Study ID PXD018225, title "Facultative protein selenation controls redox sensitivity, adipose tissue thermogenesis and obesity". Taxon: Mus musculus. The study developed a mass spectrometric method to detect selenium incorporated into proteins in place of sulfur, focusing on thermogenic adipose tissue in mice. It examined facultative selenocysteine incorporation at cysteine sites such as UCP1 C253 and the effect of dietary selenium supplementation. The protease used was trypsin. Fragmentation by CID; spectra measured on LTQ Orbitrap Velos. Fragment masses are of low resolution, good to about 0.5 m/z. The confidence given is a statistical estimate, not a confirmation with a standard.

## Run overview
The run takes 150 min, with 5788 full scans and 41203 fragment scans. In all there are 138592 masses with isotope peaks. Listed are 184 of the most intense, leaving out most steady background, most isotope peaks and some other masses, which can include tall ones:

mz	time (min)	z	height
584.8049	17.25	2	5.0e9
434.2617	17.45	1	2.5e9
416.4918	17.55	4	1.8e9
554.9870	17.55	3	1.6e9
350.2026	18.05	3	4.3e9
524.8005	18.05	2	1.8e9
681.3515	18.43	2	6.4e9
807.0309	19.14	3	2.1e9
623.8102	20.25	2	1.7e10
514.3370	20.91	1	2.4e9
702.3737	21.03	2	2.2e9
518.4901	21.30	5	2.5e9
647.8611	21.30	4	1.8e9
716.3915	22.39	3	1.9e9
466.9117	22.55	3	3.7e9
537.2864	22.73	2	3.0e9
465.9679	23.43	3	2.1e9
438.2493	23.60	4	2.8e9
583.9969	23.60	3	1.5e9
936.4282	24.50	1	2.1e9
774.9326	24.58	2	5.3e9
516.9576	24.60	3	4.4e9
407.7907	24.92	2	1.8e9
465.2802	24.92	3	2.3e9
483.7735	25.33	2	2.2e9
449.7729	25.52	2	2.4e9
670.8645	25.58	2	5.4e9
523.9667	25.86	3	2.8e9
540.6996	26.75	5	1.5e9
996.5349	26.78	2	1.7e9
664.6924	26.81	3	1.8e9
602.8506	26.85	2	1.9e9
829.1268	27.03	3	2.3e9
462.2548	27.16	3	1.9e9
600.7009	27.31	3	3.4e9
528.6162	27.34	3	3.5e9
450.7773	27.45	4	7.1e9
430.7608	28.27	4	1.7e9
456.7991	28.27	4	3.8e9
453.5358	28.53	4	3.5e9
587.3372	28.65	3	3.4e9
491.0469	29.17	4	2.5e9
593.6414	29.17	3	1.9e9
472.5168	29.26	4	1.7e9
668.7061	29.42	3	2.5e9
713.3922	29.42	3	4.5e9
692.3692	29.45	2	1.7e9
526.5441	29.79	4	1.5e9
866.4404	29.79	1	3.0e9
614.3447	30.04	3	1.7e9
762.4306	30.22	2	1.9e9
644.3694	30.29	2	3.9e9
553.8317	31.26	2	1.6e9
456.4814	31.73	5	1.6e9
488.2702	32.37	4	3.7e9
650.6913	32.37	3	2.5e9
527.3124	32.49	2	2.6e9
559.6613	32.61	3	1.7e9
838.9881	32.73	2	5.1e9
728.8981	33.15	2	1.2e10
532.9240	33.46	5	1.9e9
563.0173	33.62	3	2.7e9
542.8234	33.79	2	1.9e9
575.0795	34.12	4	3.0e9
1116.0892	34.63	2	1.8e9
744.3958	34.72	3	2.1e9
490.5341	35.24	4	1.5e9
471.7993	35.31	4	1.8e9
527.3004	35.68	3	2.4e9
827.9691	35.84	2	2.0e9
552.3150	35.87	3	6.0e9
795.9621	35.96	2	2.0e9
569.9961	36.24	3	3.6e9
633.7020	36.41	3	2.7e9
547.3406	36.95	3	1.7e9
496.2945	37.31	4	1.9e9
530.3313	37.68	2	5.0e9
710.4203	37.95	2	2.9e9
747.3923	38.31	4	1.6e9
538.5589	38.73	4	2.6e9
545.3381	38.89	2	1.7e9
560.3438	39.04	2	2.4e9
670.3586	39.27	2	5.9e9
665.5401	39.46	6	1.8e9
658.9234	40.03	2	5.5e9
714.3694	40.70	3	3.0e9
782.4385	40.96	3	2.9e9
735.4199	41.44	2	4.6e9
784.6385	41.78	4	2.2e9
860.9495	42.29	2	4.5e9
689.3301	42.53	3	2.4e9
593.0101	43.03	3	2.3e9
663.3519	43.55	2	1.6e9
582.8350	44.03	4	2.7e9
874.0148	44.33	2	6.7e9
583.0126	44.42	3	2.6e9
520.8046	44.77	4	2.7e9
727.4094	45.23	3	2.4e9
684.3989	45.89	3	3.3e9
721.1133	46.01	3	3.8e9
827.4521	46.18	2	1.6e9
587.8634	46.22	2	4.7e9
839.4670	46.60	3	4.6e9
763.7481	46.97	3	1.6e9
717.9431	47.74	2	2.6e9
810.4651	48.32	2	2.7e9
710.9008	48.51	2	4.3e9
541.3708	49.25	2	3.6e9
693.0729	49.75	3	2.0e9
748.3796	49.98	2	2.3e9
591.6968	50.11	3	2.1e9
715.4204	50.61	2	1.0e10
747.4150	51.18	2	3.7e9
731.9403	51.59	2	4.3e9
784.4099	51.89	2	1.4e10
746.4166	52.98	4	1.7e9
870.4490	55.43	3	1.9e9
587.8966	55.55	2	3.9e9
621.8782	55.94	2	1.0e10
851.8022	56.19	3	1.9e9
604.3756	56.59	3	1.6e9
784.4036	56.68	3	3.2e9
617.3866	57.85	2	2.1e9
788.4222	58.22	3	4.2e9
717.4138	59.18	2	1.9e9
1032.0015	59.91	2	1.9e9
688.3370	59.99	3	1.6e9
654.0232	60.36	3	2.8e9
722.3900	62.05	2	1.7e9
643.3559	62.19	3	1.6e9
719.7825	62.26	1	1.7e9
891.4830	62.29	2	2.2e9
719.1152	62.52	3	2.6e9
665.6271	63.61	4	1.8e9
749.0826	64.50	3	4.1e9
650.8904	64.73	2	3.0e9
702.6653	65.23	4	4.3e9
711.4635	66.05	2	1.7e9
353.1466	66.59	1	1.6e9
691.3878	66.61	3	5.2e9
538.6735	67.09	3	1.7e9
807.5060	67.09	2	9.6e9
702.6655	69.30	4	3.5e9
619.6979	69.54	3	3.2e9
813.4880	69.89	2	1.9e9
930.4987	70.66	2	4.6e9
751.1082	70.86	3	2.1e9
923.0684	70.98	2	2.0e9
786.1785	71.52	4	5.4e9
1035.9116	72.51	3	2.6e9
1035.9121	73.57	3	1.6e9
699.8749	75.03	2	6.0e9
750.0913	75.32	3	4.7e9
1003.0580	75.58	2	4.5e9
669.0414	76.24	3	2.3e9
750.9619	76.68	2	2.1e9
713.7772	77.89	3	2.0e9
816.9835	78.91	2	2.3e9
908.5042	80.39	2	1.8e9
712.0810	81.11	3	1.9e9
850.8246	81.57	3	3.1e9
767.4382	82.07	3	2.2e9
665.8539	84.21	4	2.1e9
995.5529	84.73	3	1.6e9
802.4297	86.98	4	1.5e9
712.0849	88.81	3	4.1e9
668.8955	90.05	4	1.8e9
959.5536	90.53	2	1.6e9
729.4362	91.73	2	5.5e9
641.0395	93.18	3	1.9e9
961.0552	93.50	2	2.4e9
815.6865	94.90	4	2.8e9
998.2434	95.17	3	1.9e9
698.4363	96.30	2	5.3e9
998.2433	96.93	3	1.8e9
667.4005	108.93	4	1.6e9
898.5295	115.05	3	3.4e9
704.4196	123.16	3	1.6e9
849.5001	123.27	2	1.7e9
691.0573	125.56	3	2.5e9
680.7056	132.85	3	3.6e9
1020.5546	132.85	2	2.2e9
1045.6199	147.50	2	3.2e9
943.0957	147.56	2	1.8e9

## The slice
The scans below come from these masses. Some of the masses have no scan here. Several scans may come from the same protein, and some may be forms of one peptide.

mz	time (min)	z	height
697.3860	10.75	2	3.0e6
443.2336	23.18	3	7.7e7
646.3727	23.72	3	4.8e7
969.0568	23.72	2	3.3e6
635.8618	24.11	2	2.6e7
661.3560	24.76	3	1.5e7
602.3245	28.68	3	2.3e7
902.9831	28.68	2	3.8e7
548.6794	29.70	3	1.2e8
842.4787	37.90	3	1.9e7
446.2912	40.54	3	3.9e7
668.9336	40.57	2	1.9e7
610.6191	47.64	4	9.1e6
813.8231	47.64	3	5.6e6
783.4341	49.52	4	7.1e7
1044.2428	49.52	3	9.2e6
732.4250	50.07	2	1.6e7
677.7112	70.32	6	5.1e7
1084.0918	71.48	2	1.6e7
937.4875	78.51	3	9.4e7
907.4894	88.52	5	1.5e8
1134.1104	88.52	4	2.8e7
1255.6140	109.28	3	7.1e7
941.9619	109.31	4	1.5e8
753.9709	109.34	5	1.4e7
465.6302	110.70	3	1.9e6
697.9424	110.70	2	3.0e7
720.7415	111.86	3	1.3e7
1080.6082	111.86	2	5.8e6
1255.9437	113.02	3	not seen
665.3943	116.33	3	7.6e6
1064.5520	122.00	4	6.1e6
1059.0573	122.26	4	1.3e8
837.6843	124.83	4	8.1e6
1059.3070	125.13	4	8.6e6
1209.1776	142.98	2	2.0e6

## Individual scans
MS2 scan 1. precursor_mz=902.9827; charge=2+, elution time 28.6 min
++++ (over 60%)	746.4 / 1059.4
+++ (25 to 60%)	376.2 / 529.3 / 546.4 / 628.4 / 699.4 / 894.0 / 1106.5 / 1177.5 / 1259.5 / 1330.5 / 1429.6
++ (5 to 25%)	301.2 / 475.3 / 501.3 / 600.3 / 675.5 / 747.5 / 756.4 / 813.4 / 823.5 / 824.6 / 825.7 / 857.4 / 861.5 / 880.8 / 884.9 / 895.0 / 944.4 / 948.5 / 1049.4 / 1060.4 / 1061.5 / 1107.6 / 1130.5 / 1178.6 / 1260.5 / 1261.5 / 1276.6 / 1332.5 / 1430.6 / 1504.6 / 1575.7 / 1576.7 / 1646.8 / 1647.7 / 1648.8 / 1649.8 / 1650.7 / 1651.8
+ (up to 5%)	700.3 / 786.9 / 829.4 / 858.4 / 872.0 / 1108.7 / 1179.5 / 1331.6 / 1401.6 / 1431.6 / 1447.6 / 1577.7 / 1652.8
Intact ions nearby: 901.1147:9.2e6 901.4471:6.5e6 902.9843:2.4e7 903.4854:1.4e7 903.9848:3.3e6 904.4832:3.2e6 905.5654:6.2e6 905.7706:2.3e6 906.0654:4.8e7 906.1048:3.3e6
Marked peaks:
376.2 y1
475.3 y2
546.4 y3
675.5 y4
746.4 y5
861.5 y6
948.5 y7
1049.4 y8
1106.5 y9
1177.5 y10
1276.6 y11
1504.6 y12
301.2 b1
529.3 b2
628.4 b3
699.4 b4
756.4 b5
857.4 b6
944.4 b7
1059.4 b8
1130.5 b9
1259.5 b10
1330.5 b11
1429.6 b12
501.3 a2
600.3 a3
829.4 a6
1401.6 a12
894.0 p-18(2+)
700.3 b4 iso1
747.5 y5 iso1
858.4 b6 iso1
1060.4 b8 iso1
1107.6 y9 iso1
1178.6 y10 iso1
1260.5 b10 iso1
1331.6 b11 iso1
1430.6 b12 iso1
Putative peptide: (tmt)-AC(nem)VAGTSDAEAVK(tmt) (prob. 99%)
Source protein: Kinectin (Ktn1, Q61595)

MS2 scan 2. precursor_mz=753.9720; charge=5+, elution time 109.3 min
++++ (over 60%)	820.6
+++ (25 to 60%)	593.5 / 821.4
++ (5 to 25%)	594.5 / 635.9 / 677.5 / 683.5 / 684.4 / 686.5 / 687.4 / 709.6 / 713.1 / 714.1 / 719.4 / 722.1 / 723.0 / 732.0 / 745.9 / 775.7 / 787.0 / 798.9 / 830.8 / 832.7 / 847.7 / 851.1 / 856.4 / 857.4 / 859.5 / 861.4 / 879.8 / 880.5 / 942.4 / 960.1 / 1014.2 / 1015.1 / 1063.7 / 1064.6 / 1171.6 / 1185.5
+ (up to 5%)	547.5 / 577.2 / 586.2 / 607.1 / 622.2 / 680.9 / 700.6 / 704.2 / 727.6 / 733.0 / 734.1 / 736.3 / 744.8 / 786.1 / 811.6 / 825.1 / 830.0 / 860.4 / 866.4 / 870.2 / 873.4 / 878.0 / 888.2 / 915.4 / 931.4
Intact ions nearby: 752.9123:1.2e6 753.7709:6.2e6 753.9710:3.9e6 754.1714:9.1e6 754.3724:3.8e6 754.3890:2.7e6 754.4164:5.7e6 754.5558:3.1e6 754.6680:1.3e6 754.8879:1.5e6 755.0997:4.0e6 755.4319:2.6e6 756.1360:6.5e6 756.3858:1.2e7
Marked peaks:
577.2 y5
1185.5 y11
593.5 y11(2+)
820.6 y15(2+)
683.5 b5
1171.6 b9
635.9 b10(2+)
686.5 b11(2+)
722.1 b12(2+)
1014.2 b18(2+)
1063.7 b19(2+)
Putative peptide: (tmt)-LGLGIDEDEVTAEEPSAAVPDEIPPLEGDEDASR via the M+1 peak (prob. 90%)
Source protein: Heat shock protein HSP 90-beta (Hsp90ab1, P11499)

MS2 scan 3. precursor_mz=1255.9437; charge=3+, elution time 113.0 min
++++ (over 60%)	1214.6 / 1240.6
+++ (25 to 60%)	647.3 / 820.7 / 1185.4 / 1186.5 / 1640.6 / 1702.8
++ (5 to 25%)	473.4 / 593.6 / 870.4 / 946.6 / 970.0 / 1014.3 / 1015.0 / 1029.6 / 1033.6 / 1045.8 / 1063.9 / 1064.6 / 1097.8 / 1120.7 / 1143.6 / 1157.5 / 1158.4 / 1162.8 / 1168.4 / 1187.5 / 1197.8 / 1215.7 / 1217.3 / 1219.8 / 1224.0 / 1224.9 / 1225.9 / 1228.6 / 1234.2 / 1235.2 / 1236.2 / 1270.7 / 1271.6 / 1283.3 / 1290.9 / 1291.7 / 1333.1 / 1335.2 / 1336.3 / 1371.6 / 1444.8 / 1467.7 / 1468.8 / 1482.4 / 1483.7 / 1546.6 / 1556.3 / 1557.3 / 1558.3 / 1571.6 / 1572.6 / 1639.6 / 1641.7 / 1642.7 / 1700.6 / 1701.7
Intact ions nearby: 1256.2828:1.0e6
Marked peaks: -
Putative peptide: no peptide assigned

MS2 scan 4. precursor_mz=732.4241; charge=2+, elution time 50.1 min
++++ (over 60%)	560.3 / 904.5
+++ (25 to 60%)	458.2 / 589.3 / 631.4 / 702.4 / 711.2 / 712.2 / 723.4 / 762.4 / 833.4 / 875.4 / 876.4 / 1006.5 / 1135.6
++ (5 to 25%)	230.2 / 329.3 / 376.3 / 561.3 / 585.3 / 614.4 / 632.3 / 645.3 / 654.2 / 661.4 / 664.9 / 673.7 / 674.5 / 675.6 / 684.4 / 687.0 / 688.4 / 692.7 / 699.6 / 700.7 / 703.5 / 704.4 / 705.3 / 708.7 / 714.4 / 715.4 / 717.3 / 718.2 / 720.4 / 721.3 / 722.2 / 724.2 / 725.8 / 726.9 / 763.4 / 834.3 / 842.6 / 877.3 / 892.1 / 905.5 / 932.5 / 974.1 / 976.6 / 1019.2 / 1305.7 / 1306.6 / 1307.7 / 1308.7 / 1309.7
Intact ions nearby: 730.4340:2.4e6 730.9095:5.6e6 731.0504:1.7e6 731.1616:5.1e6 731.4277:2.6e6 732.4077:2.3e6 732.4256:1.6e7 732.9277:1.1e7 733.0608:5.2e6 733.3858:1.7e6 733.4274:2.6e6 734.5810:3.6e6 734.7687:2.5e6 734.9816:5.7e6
Marked peaks:
376.3 y1
560.3 y3
631.4 y4
762.4 y5
875.4 y6
1006.5 y7
1135.6 y8
329.3 b1
458.2 b2
589.3 b3
702.4 b4
833.4 b5
904.5 b6
614.4 y4-17
684.4 b4-18
876.4 a6
723.4 p-18(2+)
632.3 y4 iso1
703.5 b4 iso1
763.4 y5 iso1
834.3 b5 iso1
905.5 b6 iso1
Putative peptide: (tmt)-VEMLMAPSK(tmt) (prob. 99%)
Source protein: Kinectin (Ktn1, Q61595)

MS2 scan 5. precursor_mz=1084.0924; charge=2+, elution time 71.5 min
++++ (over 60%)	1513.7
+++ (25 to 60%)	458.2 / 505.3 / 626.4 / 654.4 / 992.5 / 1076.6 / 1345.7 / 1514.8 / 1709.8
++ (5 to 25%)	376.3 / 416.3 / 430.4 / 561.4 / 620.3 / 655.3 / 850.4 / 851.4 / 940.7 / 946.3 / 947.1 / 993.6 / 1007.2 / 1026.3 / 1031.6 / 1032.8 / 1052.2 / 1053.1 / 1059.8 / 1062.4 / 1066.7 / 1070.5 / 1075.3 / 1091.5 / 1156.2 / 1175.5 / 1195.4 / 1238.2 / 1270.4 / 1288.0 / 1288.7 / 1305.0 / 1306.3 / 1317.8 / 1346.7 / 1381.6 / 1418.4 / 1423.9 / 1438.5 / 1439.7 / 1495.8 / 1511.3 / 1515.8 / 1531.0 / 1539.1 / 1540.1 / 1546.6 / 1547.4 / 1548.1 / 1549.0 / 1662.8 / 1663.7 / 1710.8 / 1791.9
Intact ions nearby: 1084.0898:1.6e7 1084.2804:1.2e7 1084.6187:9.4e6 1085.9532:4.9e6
Marked peaks:
376.3 y1
505.3 y2
620.3 y3
850.4 y5
1076.6 y7
1175.5 y8
1288.7 y9
1513.7 y11
1709.8 y13
458.2 b2
654.4 b4
992.5 b7
1091.5 b8
1317.8 b10
1662.8 b13
1791.9 b14
1495.8 y11-18
430.4 a2
626.4 a4
1075.3 p-18(2+)
655.3 b4 iso1
993.6 b7 iso1
1514.8 y11 iso1
1663.7 b13 iso1
1710.8 y13 iso1
Putative peptide: (tmt)-PMPVPQLVPETEDEK(tmt) (prob. 99%)
Source protein: Cytosolic acyl coenzyme A thioester hydrolase (Acot7, Q91V12)

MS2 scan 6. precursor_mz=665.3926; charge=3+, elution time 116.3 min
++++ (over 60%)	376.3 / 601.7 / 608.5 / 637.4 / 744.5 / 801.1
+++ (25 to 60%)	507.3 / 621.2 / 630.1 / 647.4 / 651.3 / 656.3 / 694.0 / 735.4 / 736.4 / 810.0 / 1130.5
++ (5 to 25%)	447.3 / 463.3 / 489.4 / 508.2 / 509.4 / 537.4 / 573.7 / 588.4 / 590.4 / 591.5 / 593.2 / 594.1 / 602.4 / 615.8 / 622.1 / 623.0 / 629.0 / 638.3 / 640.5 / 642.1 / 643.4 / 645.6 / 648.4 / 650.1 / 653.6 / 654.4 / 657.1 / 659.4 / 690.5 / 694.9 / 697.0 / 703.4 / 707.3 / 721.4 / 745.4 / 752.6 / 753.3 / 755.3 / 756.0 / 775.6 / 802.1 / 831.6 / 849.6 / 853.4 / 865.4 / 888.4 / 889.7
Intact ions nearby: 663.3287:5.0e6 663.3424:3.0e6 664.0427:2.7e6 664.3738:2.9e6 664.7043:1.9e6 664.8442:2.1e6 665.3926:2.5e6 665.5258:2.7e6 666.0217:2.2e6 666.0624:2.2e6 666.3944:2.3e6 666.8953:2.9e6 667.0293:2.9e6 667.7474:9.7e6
Marked peaks:
376.3 y1
507.3 y2
608.5 y3
721.4 y4
849.6 y6
630.1 y10(2+)
601.7 b9(2+)
694.0 b11(2+)
744.5 b12(2+)
810.0 b13(2+)
703.4 y4-18
735.4 b12-18(2+)
489.4 y7(2+) or y2-18
637.4 b3 or b10(2+)
508.2 y2 iso1
Putative peptide: (tmt)-YLMVPALQGALTMK(tmt) (prob. 99%)
Source protein: Immunoglobulin-binding protein 1 (Igbp1, Q61249)

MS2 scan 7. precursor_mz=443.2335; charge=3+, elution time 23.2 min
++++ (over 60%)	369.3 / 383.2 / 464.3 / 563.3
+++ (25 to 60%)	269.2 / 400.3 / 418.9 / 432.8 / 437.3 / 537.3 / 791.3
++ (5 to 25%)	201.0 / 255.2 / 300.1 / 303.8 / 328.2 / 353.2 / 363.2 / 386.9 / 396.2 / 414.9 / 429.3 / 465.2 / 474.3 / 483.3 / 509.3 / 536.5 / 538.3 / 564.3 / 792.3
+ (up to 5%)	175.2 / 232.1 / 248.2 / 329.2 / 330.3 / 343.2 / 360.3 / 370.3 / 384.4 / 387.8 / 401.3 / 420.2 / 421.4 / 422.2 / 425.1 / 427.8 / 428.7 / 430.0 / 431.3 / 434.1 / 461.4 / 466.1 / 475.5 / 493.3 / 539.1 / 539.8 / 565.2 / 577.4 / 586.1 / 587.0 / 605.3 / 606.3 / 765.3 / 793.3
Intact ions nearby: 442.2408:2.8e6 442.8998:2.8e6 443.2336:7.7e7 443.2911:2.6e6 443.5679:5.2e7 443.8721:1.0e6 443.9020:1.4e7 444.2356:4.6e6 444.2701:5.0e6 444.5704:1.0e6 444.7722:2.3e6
Marked peaks:
232.1 y2
363.2 y3
464.3 y4
563.3 y5
791.3 y6
396.2 y6(2+)
493.3 y8(2+)
400.3 b2
537.3 b3
269.2 b3(2+)
765.3 b4
383.2 b4(2+)
432.8 b5(2+)
483.3 b6(2+)
577.4 b8(2+)
474.3 b6-18(2+)
509.3 a3
437.3 p-18(3+)
401.3 b2 iso1
465.2 y4 iso1
538.3 b3 iso1
564.3 y5 iso1
792.3 y6 iso1
Putative peptide: (tmt)-LGHC(nem)VTMGR (prob. 99%)
Source protein: Cytosolic acyl coenzyme A thioester hydrolase (Acot7, Q91V12)

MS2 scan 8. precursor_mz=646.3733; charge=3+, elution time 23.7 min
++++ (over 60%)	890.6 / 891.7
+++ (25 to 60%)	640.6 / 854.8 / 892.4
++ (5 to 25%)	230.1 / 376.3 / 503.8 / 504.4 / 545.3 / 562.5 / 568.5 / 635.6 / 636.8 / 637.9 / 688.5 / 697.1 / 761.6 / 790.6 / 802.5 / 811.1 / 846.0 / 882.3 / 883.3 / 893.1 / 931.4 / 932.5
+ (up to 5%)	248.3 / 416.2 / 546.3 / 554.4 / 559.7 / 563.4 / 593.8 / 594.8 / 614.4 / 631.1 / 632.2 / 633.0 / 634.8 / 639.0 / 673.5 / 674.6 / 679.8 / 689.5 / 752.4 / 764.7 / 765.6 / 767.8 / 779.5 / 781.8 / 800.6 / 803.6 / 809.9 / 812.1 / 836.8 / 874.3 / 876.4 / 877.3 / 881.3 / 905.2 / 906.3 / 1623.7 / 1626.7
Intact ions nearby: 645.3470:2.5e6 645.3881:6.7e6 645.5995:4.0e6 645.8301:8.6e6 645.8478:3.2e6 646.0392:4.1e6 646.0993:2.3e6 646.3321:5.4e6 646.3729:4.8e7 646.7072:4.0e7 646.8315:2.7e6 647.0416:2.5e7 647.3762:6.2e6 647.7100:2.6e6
Marked peaks:
376.3 y1
562.5 y2
503.8 y4(2+)
568.5 y5(2+)
697.1 y7(2+)
761.6 y8(2+)
811.1 y9(2+)
416.2 b2
673.5 b4
802.5 b5
931.4 b6
640.6 p-18(3+)
563.4 y2 iso1
932.5 b6 iso1
Putative peptide: (tmt)-SVEQEESK(tmt)WK(tmt) (prob. 99%)
Source protein: Kinectin (Ktn1, Q61595)

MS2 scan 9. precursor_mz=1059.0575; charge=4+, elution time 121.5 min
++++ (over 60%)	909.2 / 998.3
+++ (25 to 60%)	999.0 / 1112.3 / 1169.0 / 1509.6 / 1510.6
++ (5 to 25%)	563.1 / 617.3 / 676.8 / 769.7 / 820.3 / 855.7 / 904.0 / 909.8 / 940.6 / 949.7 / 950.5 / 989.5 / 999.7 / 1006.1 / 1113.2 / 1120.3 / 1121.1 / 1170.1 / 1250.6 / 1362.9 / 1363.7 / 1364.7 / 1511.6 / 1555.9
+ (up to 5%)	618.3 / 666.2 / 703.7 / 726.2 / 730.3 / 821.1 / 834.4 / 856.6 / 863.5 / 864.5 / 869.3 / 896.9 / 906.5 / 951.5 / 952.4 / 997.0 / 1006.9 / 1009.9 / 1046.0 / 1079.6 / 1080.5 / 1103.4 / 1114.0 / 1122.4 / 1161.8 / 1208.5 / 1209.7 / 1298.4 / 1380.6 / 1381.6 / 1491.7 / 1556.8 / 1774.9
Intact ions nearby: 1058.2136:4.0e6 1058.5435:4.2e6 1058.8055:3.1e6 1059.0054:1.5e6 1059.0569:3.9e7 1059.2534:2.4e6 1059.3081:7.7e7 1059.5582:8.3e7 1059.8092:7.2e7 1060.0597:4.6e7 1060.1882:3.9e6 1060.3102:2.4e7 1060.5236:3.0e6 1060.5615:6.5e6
Marked peaks:
563.1 y8(2+)
769.7 y12(2+)
820.3 y13(2+)
855.7 y14(2+)
998.3 y17(2+)
1112.3 y19(2+)
1362.9 y23(2+)
909.2 y23(3+)
863.5 b5
1079.6 b7
1208.5 b8
1380.6 b10
1509.6 b11
1006.1 b15(2+)
1120.3 b17(2+)
1491.7 b11-18
949.7 y16(2+) or b14(2+)
989.5 y17-18(2+) or y17-17(2+)
1169.0 y20(2+) or b18(2+)
1381.6 b10 iso1
1510.6 b11 iso1
Putative peptide: (tmt)-VEYELSEEGDEPQYLDLPSTATSVNIPDLLPGRK(tmt) (prob. 99%)
Source protein: Fibronectin (Fn1, P11276)

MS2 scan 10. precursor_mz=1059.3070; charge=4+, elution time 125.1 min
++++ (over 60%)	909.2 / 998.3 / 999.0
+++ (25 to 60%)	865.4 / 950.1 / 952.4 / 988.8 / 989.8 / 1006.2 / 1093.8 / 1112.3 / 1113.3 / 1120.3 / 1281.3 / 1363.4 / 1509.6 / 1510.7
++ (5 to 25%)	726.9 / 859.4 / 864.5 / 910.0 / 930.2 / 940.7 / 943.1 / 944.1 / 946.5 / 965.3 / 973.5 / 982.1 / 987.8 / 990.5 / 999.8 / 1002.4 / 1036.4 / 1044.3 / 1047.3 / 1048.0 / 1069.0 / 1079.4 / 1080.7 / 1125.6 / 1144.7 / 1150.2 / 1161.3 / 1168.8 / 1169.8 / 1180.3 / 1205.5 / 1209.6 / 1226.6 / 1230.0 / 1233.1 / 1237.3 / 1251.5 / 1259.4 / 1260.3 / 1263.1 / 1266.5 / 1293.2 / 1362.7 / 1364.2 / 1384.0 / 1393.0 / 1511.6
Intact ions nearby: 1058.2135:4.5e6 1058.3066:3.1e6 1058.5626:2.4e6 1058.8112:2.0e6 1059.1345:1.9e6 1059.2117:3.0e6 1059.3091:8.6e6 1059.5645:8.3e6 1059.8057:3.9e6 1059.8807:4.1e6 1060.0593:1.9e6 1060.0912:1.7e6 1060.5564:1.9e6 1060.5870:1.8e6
Marked peaks: -
Putative peptide: unidentified

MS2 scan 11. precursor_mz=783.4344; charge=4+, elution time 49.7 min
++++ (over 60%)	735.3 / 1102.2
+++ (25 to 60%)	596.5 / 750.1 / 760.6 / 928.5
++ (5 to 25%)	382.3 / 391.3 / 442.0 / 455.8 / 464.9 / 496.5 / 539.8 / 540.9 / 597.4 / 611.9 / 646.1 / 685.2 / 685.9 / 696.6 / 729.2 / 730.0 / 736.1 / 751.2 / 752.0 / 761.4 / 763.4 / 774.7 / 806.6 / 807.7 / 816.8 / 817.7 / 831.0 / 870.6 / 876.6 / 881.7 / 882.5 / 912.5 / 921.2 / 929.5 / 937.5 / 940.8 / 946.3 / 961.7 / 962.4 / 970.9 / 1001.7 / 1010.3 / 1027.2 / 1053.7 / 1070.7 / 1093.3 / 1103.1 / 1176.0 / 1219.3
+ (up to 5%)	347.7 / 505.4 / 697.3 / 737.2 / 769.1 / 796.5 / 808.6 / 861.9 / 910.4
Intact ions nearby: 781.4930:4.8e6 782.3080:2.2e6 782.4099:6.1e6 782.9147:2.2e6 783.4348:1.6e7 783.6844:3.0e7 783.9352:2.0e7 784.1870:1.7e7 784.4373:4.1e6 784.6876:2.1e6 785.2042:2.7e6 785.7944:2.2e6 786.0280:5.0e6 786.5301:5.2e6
Marked peaks:
505.4 y2
496.5 y4(2+)
539.8 y5(2+)
596.5 y6(2+)
646.1 y7(2+)
696.6 y8(2+)
760.6 y9(2+)
816.8 y10(2+)
881.7 y11(2+)
946.3 y12(2+)
1010.3 y13(2+)
1053.7 y14(2+)
1102.2 y15(2+)
735.3 y15(3+)
1176.0 y16(2+)
1219.3 y17(2+)
347.7 b4(2+)
391.3 b5(2+)
928.5 b6
464.9 b6(2+)
685.2 b10(2+)
750.1 b11(2+)
806.6 b12(2+)
870.6 b13(2+)
921.2 b14(2+)
1027.2 b16(2+)
1070.7 b17(2+)
1093.3 y15-18(2+)
763.4 b5-18
910.4 b6-18
961.7 b15-18(2+)
929.5 b6 iso1
Putative peptide: (tmt)-HQQASFPSQEELQTVISEK(tmt)EK(tmt) (prob. 99%)
Source protein: Kinectin (Ktn1, Q61595)

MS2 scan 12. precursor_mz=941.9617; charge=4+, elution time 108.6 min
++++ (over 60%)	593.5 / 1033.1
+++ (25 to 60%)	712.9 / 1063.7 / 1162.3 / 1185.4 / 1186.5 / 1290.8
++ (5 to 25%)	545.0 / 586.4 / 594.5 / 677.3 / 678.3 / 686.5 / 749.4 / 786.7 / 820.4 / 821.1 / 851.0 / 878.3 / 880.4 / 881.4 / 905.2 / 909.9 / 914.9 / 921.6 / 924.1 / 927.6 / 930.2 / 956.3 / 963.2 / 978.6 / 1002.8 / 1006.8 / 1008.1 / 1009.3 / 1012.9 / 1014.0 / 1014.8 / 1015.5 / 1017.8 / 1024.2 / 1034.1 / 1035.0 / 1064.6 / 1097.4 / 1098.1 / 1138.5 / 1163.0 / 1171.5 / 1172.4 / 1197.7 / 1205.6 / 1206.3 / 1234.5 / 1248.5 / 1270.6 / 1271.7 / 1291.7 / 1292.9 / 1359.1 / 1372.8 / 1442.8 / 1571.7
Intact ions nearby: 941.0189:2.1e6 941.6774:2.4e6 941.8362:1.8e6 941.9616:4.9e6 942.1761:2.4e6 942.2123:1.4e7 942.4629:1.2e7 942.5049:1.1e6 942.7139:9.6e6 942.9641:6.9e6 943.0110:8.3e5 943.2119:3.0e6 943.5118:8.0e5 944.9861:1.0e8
Marked peaks:
749.4 y7
878.3 y8
545.0 y10(2+)
1185.4 y11
593.5 y11(2+)
820.4 y15(2+)
1033.1 y20(2+)
1097.4 y21(2+)
1162.3 y22(2+)
1197.7 y23(2+)
1248.5 y24(2+)
927.6 b7
1171.5 b9
1270.6 b10
686.5 b11(2+)
1442.8 b12
1571.7 b13
851.0 b14(2+)
978.6 b17(2+)
1014.0 b18(2+)
1063.7 b19(2+)
1290.8 b23(2+)
1024.2 y20-18(2+)
1186.5 y11 iso1
1271.7 b10 iso1
Putative peptide: (tmt)-LGLGIDEDEVTAEEPSAAVPDEIPPLEGDEDASR (prob. 90%)
Source protein: Heat shock protein HSP 90-beta (Hsp90ab1, P11499)

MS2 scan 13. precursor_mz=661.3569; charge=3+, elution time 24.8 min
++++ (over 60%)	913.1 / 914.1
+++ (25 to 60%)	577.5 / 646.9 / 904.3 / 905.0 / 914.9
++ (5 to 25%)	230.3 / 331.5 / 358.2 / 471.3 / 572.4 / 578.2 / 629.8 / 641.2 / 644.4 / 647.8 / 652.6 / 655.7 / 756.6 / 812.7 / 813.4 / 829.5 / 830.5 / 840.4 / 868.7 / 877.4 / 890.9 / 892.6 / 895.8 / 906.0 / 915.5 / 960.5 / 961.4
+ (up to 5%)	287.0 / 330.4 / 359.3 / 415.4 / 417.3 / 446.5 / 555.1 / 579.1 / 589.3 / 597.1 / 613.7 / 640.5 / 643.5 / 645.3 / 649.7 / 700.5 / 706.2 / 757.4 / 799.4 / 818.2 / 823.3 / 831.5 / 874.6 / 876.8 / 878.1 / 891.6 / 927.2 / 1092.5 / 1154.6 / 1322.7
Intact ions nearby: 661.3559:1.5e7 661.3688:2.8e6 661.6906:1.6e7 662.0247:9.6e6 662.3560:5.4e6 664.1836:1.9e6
Marked peaks:
891.6 y5
577.5 y7(2+)
756.6 y10(2+)
812.7 y11(2+)
358.2 b1
471.3 b2
572.4 b3
700.5 b4
829.5 b5
960.5 b6
840.4 b10(2+)
904.3 b11(2+)
643.5 y3-18
644.4 y3-17
874.6 y5-17
330.4 a1
655.7 p-18(3+)
645.3 y3-17 iso1
830.5 b5 iso1
Putative peptide: (tmt)-QLTQEMMTEK(tmt)ER (prob. 99%)
Source protein: a variant or close relative of Kinectin (Ktn1, Q61595)

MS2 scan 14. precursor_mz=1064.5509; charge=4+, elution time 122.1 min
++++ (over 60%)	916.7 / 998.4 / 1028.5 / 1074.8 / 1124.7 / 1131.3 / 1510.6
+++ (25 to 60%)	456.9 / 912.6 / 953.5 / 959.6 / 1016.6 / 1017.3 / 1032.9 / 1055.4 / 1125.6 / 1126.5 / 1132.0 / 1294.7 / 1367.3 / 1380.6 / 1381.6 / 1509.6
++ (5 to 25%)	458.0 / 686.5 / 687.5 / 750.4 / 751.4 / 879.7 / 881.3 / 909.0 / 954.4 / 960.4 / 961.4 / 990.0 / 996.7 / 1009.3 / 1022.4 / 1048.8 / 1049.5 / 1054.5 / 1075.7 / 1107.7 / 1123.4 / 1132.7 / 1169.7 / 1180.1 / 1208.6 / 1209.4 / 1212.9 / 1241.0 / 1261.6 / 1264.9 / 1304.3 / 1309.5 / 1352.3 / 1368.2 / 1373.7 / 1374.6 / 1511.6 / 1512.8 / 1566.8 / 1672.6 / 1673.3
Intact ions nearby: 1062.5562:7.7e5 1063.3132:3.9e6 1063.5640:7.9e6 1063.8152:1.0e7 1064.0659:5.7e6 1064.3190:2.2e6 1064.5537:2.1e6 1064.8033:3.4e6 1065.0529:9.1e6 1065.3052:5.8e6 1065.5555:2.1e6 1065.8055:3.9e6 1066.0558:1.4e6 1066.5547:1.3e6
Marked peaks:
686.5 y4
912.6 y6
456.9 y6(2+)
1124.7 y8
998.4 y17(2+)
1054.5 y18(2+)
1123.4 y19(2+)
1373.7 y23(2+)
1016.6 y26(3+)
1132.0 y29(3+)
750.4 b4
1208.6 b8
1380.6 b10
1131.3 b17(2+)
1672.6 b28(2+)
1107.7 y8-17
1509.6 b11 or b25(2+)
1125.6 y8 iso1
1209.4 b8 iso1
Putative peptide: (tmt)-VEYELSEEGDEPQYLDLPSTATSVNIPDLLPGRK(tmt) with a sodium ion in place of a proton (+21.982 Da) (unlocalised) (prob. 40%)
Source protein: Fibronectin (Fn1, P11276), if the peptide is right

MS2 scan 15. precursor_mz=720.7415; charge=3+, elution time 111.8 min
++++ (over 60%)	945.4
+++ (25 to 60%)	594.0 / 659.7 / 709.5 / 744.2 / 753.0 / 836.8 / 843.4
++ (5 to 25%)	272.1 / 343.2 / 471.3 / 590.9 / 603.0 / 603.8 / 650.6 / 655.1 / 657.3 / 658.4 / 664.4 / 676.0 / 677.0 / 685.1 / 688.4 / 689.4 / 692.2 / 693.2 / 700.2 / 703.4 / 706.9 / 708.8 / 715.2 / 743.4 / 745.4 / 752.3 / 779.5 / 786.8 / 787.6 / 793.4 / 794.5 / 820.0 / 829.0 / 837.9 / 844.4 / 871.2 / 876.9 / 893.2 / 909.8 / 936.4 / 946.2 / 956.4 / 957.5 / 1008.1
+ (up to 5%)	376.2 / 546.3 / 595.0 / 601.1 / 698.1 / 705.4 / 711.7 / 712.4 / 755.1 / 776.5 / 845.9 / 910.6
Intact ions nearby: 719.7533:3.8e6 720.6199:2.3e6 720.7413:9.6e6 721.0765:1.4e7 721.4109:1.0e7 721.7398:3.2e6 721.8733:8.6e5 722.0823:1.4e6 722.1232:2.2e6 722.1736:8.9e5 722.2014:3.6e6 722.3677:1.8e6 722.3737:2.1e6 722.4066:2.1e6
Marked peaks:
272.1 y2
343.2 y3
471.3 y4
657.3 y5
744.2 y6
843.4 y7
956.4 y8
793.4 b5
546.3 b8(2+)
603.0 b9(2+)
659.7 b10(2+)
708.8 b11(2+)
752.3 b12(2+)
909.8 b14(2+)
945.4 b15(2+)
594.0 b9-18(2+)
836.8 b13-18(2+)
664.4 a4
658.4 y5 iso1
745.4 y6 iso1
844.4 y7 iso1
957.5 y8 iso1
Putative peptide: (tmt)-FLTTTPNSLLVSWQAPR (prob. 99%)
Source protein: Fibronectin (Fn1, P11276)

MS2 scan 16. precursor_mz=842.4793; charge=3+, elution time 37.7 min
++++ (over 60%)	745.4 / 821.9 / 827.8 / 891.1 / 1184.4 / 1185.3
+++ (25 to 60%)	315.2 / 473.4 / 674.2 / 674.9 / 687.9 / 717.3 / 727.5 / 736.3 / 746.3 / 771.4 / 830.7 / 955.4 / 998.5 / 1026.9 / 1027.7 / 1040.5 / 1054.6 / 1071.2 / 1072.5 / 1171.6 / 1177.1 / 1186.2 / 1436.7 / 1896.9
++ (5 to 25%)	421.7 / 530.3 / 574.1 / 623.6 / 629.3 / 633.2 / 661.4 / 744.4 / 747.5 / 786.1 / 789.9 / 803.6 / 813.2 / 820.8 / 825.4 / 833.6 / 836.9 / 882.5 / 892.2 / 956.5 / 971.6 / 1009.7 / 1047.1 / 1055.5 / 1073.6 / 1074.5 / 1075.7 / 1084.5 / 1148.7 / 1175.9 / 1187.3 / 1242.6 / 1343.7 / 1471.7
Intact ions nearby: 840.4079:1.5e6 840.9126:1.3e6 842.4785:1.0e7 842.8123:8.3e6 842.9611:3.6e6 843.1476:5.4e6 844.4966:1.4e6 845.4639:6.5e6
Marked peaks:
473.4 y2
629.3 y3
315.2 y3(2+)
744.4 y4
971.6 y6
1072.5 y7
1171.6 y8
1242.6 y9
1343.7 y10
1471.7 y11
736.3 y11(2+)
786.1 y12(2+)
891.1 y14(2+)
998.5 y16(2+)
530.3 b3
745.4 b5
421.7 b6(2+)
1054.6 b8
1896.9 b16
1026.9 b17(2+)
1075.7 b18(2+)
833.6 y13-18(2+)
825.4 b6-17
717.3 a5
955.4 b7 or y15(2+)
746.3 b5 iso1
1055.5 b8 iso1
1073.6 y7 iso1
Putative peptide: (tmt)-NGESQPLVQTAVTNIDRPK(tmt) (prob. 99%)
Source protein: Fibronectin (Fn1, P11276)

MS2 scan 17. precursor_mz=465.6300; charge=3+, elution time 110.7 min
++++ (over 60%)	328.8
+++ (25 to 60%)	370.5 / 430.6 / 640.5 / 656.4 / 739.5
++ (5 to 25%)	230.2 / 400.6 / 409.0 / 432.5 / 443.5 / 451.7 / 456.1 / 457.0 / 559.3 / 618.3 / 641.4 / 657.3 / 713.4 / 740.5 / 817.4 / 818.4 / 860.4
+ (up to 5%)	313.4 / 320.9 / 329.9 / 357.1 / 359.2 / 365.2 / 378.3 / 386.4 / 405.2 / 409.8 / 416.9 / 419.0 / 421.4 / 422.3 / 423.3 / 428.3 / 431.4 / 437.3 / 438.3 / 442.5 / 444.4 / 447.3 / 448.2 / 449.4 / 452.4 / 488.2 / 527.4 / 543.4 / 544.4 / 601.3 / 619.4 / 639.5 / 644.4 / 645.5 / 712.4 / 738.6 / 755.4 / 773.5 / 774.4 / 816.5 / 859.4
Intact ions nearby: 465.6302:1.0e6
Marked peaks:
559.3 y4
656.4 y5
328.8 y5(2+)
378.3 y6(2+)
527.4 b3
640.5 b4
739.5 b5
370.5 b5(2+)
428.3 a2
641.4 b4 iso1
657.3 y5 iso1
740.5 b5 iso1
Putative peptide: (tmt)-ILALVPPWTR (prob. 95%)
Source protein: Elongator complex protein 3 (Elp3, Q9CZX0)

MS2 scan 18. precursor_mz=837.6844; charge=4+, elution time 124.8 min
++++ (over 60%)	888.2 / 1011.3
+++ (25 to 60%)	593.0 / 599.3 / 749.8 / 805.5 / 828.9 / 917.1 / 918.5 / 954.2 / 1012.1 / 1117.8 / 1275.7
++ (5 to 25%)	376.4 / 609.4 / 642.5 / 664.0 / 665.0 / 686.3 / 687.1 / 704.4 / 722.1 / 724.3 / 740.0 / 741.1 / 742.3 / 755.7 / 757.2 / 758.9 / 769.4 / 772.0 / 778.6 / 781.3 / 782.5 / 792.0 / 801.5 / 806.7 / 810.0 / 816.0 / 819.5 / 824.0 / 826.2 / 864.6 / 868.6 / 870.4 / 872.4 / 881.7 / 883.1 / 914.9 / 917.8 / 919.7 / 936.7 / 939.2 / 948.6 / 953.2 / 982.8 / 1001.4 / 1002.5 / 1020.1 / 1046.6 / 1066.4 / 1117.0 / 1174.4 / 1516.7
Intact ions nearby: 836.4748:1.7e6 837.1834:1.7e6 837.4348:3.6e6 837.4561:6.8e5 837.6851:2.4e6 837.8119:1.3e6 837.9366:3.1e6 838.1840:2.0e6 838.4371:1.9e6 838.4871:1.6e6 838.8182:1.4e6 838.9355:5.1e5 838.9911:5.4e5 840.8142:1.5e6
Marked peaks:
599.3 y4
686.3 y5
757.2 y6
872.4 y7
1001.4 y8
664.0 y11(2+)
593.0 b6(2+)
755.7 b8(2+)
868.6 b10(2+)
1011.3 b13(2+)
1117.0 b15(2+)
Putative peptide: (tmt)-EELLK(tmt)LPC(nem)PEGLDPDIEDASPVC(nem)R via the M+1 peak (prob. 99%)
Source protein: Dual E2 ubiquitin-conjugating enzyme/E3 ubiquitin-protein ligase BIRC6 (Birc6, O88738)

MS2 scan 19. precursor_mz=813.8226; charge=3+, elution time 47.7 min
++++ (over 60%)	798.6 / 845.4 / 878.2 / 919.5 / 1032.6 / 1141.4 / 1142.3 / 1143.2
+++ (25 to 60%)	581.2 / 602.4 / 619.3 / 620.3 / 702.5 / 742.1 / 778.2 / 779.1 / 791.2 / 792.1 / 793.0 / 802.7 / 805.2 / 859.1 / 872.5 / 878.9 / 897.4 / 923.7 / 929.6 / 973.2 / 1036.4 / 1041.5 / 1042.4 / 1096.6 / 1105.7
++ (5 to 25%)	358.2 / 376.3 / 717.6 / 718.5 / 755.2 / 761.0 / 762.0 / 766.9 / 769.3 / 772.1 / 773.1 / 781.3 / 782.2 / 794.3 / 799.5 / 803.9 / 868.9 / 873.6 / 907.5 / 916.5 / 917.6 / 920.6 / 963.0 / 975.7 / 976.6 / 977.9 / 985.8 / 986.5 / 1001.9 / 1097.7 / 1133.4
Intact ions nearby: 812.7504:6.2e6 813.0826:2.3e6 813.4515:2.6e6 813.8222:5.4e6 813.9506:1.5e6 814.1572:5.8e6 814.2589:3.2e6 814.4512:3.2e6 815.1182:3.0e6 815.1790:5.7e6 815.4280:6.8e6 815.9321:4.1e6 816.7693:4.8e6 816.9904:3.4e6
Marked peaks:
376.3 y1
602.4 y3
717.6 y4
702.5 y8(2+)
766.9 y9(2+)
859.1 y11(2+)
923.7 y12(2+)
973.2 y13(2+)
1041.5 y14(2+)
358.2 b1
794.3 b5
907.5 b6
1036.4 b7
919.5 b12(2+)
1032.6 b14(2+)
Putative peptide: (tmt)-QHVEAIELESK(tmt)DLLK(tmt) (prob. 99%)
Source protein: Kinectin (Ktn1, Q61595)

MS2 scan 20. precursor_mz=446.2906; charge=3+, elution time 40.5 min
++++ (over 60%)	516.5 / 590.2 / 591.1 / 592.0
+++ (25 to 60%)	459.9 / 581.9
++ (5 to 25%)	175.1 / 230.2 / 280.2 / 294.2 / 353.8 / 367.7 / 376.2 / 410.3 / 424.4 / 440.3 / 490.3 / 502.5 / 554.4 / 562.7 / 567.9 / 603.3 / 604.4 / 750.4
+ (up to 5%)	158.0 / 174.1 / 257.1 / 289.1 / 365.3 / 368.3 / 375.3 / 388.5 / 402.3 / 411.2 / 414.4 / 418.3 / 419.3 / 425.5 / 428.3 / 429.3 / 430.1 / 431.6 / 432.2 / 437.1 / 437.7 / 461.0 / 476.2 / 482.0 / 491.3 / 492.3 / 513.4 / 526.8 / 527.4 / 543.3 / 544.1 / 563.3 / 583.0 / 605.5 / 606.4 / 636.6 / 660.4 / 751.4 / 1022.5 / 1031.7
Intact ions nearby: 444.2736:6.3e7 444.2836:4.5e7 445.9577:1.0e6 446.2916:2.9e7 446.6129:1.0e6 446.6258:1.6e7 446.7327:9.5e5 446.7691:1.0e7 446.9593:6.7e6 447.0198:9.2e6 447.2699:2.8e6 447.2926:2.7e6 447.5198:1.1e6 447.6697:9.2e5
Marked peaks:
175.1 y1
490.3 y4
603.3 y5
750.4 y6
294.2 b1(2+)
367.7 b2(2+)
424.4 b3(2+)
459.9 b4(2+)
516.5 b5(2+)
581.9 b6(2+)
158.0 y1-17
289.1 y2-17
751.4 y6 iso1
Putative peptide: (tmt)-K(tmt)FLALMR (prob. 99%)
Source protein: Vesicle-fusing ATPase (Nsf, P46460)

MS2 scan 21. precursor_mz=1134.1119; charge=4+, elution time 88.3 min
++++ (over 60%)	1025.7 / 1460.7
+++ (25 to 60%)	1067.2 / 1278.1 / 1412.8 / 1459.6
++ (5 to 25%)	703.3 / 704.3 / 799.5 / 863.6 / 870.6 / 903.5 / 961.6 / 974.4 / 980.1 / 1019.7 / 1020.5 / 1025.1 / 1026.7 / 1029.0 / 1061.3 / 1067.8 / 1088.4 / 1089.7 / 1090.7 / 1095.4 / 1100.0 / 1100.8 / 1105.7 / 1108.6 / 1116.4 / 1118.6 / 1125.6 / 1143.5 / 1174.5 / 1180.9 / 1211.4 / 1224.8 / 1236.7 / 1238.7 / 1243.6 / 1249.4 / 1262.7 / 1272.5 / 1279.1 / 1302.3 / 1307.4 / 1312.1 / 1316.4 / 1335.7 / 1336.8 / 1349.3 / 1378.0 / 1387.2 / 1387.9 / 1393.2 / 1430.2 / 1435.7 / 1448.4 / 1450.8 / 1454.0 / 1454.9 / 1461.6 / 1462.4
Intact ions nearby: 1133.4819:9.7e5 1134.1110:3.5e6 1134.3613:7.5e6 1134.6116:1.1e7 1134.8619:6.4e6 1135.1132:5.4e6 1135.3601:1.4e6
Marked peaks:
863.6 y5
1108.6 y7
1236.7 y8
1335.7 y9
1450.8 y10
1412.8 y18(2+)
1278.1 y27(3+)
703.3 b4
903.5 b6
974.4 b7
1088.4 b8
1460.7 b11
799.5 b12(2+)
1307.4 b19(2+)
1067.2 b22(3+)
1180.9 b25(3+)
1349.3 b29(3+)
1025.7 y13(2+) or y20(3+)
1336.8 y9 iso1
1461.6 b11 iso1
Putative peptide: (tmt)-QTEDSLANEQDHLASK(tmt)EEELK(tmt)DVQNMNFLLK(tmt) (prob. 99%)
Source protein: Kinectin (Ktn1, Q61595)

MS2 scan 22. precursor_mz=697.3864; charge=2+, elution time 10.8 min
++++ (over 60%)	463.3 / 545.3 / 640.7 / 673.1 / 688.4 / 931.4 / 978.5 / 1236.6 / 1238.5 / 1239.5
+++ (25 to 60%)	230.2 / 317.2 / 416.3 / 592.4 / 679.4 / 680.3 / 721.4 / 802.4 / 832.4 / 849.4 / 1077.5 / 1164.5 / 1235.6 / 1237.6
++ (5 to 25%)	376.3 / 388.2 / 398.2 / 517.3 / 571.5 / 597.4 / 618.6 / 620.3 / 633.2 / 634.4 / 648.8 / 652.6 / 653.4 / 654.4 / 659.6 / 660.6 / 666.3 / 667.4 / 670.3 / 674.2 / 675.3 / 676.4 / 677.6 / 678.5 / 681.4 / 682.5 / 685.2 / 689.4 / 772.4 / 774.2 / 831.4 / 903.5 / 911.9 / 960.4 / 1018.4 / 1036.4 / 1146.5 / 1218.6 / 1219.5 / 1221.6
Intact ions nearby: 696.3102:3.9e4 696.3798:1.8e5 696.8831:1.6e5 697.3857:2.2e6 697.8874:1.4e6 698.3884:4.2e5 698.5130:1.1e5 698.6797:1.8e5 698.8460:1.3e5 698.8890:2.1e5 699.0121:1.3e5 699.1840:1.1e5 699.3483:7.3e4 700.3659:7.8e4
Relative to scan 8, this peptide measures about 543.34 Da lighter. Recurring here: that scan's b2, b5, b6 and y1.
Marked peaks:
376.3 y1
463.3 y2
592.4 y3
721.4 y4
849.4 y5
978.5 y6
1077.5 y7
317.2 b1
416.3 b2
545.3 b3
802.4 b5
931.4 b6
1018.4 b7
831.4 y5-18
832.4 y5-17
398.2 b2-18
388.2 a2
517.3 a3
688.4 p-18(2+)
Putative peptide: (tmt)-SVEQEESK(tmt) (prob. 99%)
Source protein: Kinectin (Ktn1, Q61595)

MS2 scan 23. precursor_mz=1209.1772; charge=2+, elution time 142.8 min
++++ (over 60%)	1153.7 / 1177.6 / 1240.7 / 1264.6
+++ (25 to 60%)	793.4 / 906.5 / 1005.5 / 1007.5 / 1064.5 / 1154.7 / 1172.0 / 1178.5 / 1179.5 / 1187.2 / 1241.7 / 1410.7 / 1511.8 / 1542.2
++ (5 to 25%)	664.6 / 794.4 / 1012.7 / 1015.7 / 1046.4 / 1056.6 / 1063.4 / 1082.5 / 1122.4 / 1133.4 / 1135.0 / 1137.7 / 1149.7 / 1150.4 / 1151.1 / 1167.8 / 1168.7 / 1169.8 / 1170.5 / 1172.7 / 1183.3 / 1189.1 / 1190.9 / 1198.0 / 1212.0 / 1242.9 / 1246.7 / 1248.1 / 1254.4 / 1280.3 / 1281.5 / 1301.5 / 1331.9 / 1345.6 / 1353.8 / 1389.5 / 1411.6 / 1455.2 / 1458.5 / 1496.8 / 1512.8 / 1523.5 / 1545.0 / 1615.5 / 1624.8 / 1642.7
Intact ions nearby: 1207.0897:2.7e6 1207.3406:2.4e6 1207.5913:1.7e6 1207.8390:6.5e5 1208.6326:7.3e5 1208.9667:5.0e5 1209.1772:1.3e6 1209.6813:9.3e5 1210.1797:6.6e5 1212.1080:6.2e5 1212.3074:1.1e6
Marked peaks:
1056.6 y7
1153.7 y8
1240.7 y9
1353.8 y10
1410.7 y11
1511.8 y12
1624.8 y13
793.4 b5
906.5 b6
1007.5 b7
1064.5 b8
1177.6 b9
1264.6 b10
1046.4 b8-18
1246.7 b10-18
794.4 b5 iso1
1154.7 y8 iso1
1178.5 b9 iso1
1241.7 y9 iso1
1411.6 y11 iso1
1512.8 y12 iso1
Putative peptide: (tmt)-N(deam)TFAEITGLSPGVTYLFK(tmt) (prob. 85%)
Source protein: Fibronectin (Fn1, P11276)

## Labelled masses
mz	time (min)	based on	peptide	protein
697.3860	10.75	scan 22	(tmt)-SVEQEESK(tmt)	Ktn1
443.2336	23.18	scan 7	(tmt)-LGHC(nem)VTMGR	Acot7
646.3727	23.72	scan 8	(tmt)-SVEQEESK(tmt)WK(tmt)	Ktn1
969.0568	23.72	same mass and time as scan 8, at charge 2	(tmt)-SVEQEESK(tmt)WK(tmt)	Ktn1
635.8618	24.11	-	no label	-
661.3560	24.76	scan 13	(tmt)-QLTQEMMTEK(tmt)ER	a variant or close relative of Ktn1
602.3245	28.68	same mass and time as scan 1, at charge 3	(tmt)-AC(nem)VAGTSDAEAVK(tmt)	Ktn1
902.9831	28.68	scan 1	(tmt)-AC(nem)VAGTSDAEAVK(tmt)	Ktn1
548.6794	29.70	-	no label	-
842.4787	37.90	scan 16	(tmt)-NGESQPLVQTAVTNIDRPK(tmt)	Fn1
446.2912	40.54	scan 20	(tmt)-K(tmt)FLALMR	Nsf
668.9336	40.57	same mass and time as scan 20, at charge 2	(tmt)-K(tmt)FLALMR	Nsf
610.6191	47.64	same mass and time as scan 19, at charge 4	(tmt)-QHVEAIELESK(tmt)DLLK(tmt)	Ktn1
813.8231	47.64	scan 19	(tmt)-QHVEAIELESK(tmt)DLLK(tmt)	Ktn1
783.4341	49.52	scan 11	(tmt)-HQQASFPSQEELQTVISEK(tmt)EK(tmt)	Ktn1
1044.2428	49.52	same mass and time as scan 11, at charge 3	(tmt)-HQQASFPSQEELQTVISEK(tmt)EK(tmt)	Ktn1
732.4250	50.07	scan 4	(tmt)-VEMLMAPSK(tmt)	Ktn1
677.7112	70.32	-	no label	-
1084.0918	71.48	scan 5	(tmt)-PMPVPQLVPETEDEK(tmt)	Acot7
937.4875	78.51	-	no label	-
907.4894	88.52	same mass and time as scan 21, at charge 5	(tmt)-QTEDSLANEQDHLASK(tmt)EEELK(tmt)DVQNMNFLLK(tmt)	Ktn1
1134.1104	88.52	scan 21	(tmt)-QTEDSLANEQDHLASK(tmt)EEELK(tmt)DVQNMNFLLK(tmt)	Ktn1
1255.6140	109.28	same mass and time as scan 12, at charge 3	(tmt)-LGLGIDEDEVTAEEPSAAVPDEIPPLEGDEDASR	Hsp90ab1
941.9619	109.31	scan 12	(tmt)-LGLGIDEDEVTAEEPSAAVPDEIPPLEGDEDASR	Hsp90ab1
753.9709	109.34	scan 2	(tmt)-LGLGIDEDEVTAEEPSAAVPDEIPPLEGDEDASR via the M+1 peak	Hsp90ab1
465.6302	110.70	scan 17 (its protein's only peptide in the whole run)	(tmt)-ILALVPPWTR	Elp3 (rests on one peptide)
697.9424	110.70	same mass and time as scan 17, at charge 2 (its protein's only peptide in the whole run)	(tmt)-ILALVPPWTR	Elp3 (rests on one peptide)
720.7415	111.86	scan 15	(tmt)-FLTTTPNSLLVSWQAPR	Fn1
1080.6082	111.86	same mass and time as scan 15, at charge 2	(tmt)-FLTTTPNSLLVSWQAPR	Fn1
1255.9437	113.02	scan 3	no label	-
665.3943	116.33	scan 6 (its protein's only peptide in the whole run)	(tmt)-YLMVPALQGALTMK(tmt)	Igbp1 (rests on one peptide)
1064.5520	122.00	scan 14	(tmt)-VEYELSEEGDEPQYLDLPSTATSVNIPDLLPGRK(tmt) and a sodium ion in place of a proton (+21.982 Da), position not fixed by the fragments (only a guess)	Fn1, if the peptide is right
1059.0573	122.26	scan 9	(tmt)-VEYELSEEGDEPQYLDLPSTATSVNIPDLLPGRK(tmt)	Fn1
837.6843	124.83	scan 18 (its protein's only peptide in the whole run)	(tmt)-EELLK(tmt)LPC(nem)PEGLDPDIEDASPVC(nem)R via the M+1 peak	Birc6 (rests on one peptide)
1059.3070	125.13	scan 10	no label	-
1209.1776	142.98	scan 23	(tmt)-N(deam)TFAEITGLSPGVTYLFK(tmt)	Fn1

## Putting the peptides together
- Scans 1, 4, 8, 11, 13, 19, 21 and 22: 8 peptides of Kinectin (Ktn1, Q61595) or of its close relatives.
- Scans 5 and 7: 2 peptides of Cytosolic acyl coenzyme A thioester hydrolase (Acot7, Q91V12). These scans cover residues 51-59 and 342-356 of its 381 residues.
- Scans 9, 15, 16 and 23: 4 peptides of Fibronectin (Fn1, P11276). These scans cover residues 751-784, 958-975, 1708-1726 and 2001-2017 of its 2477 residues. Scan 14 may belong here too.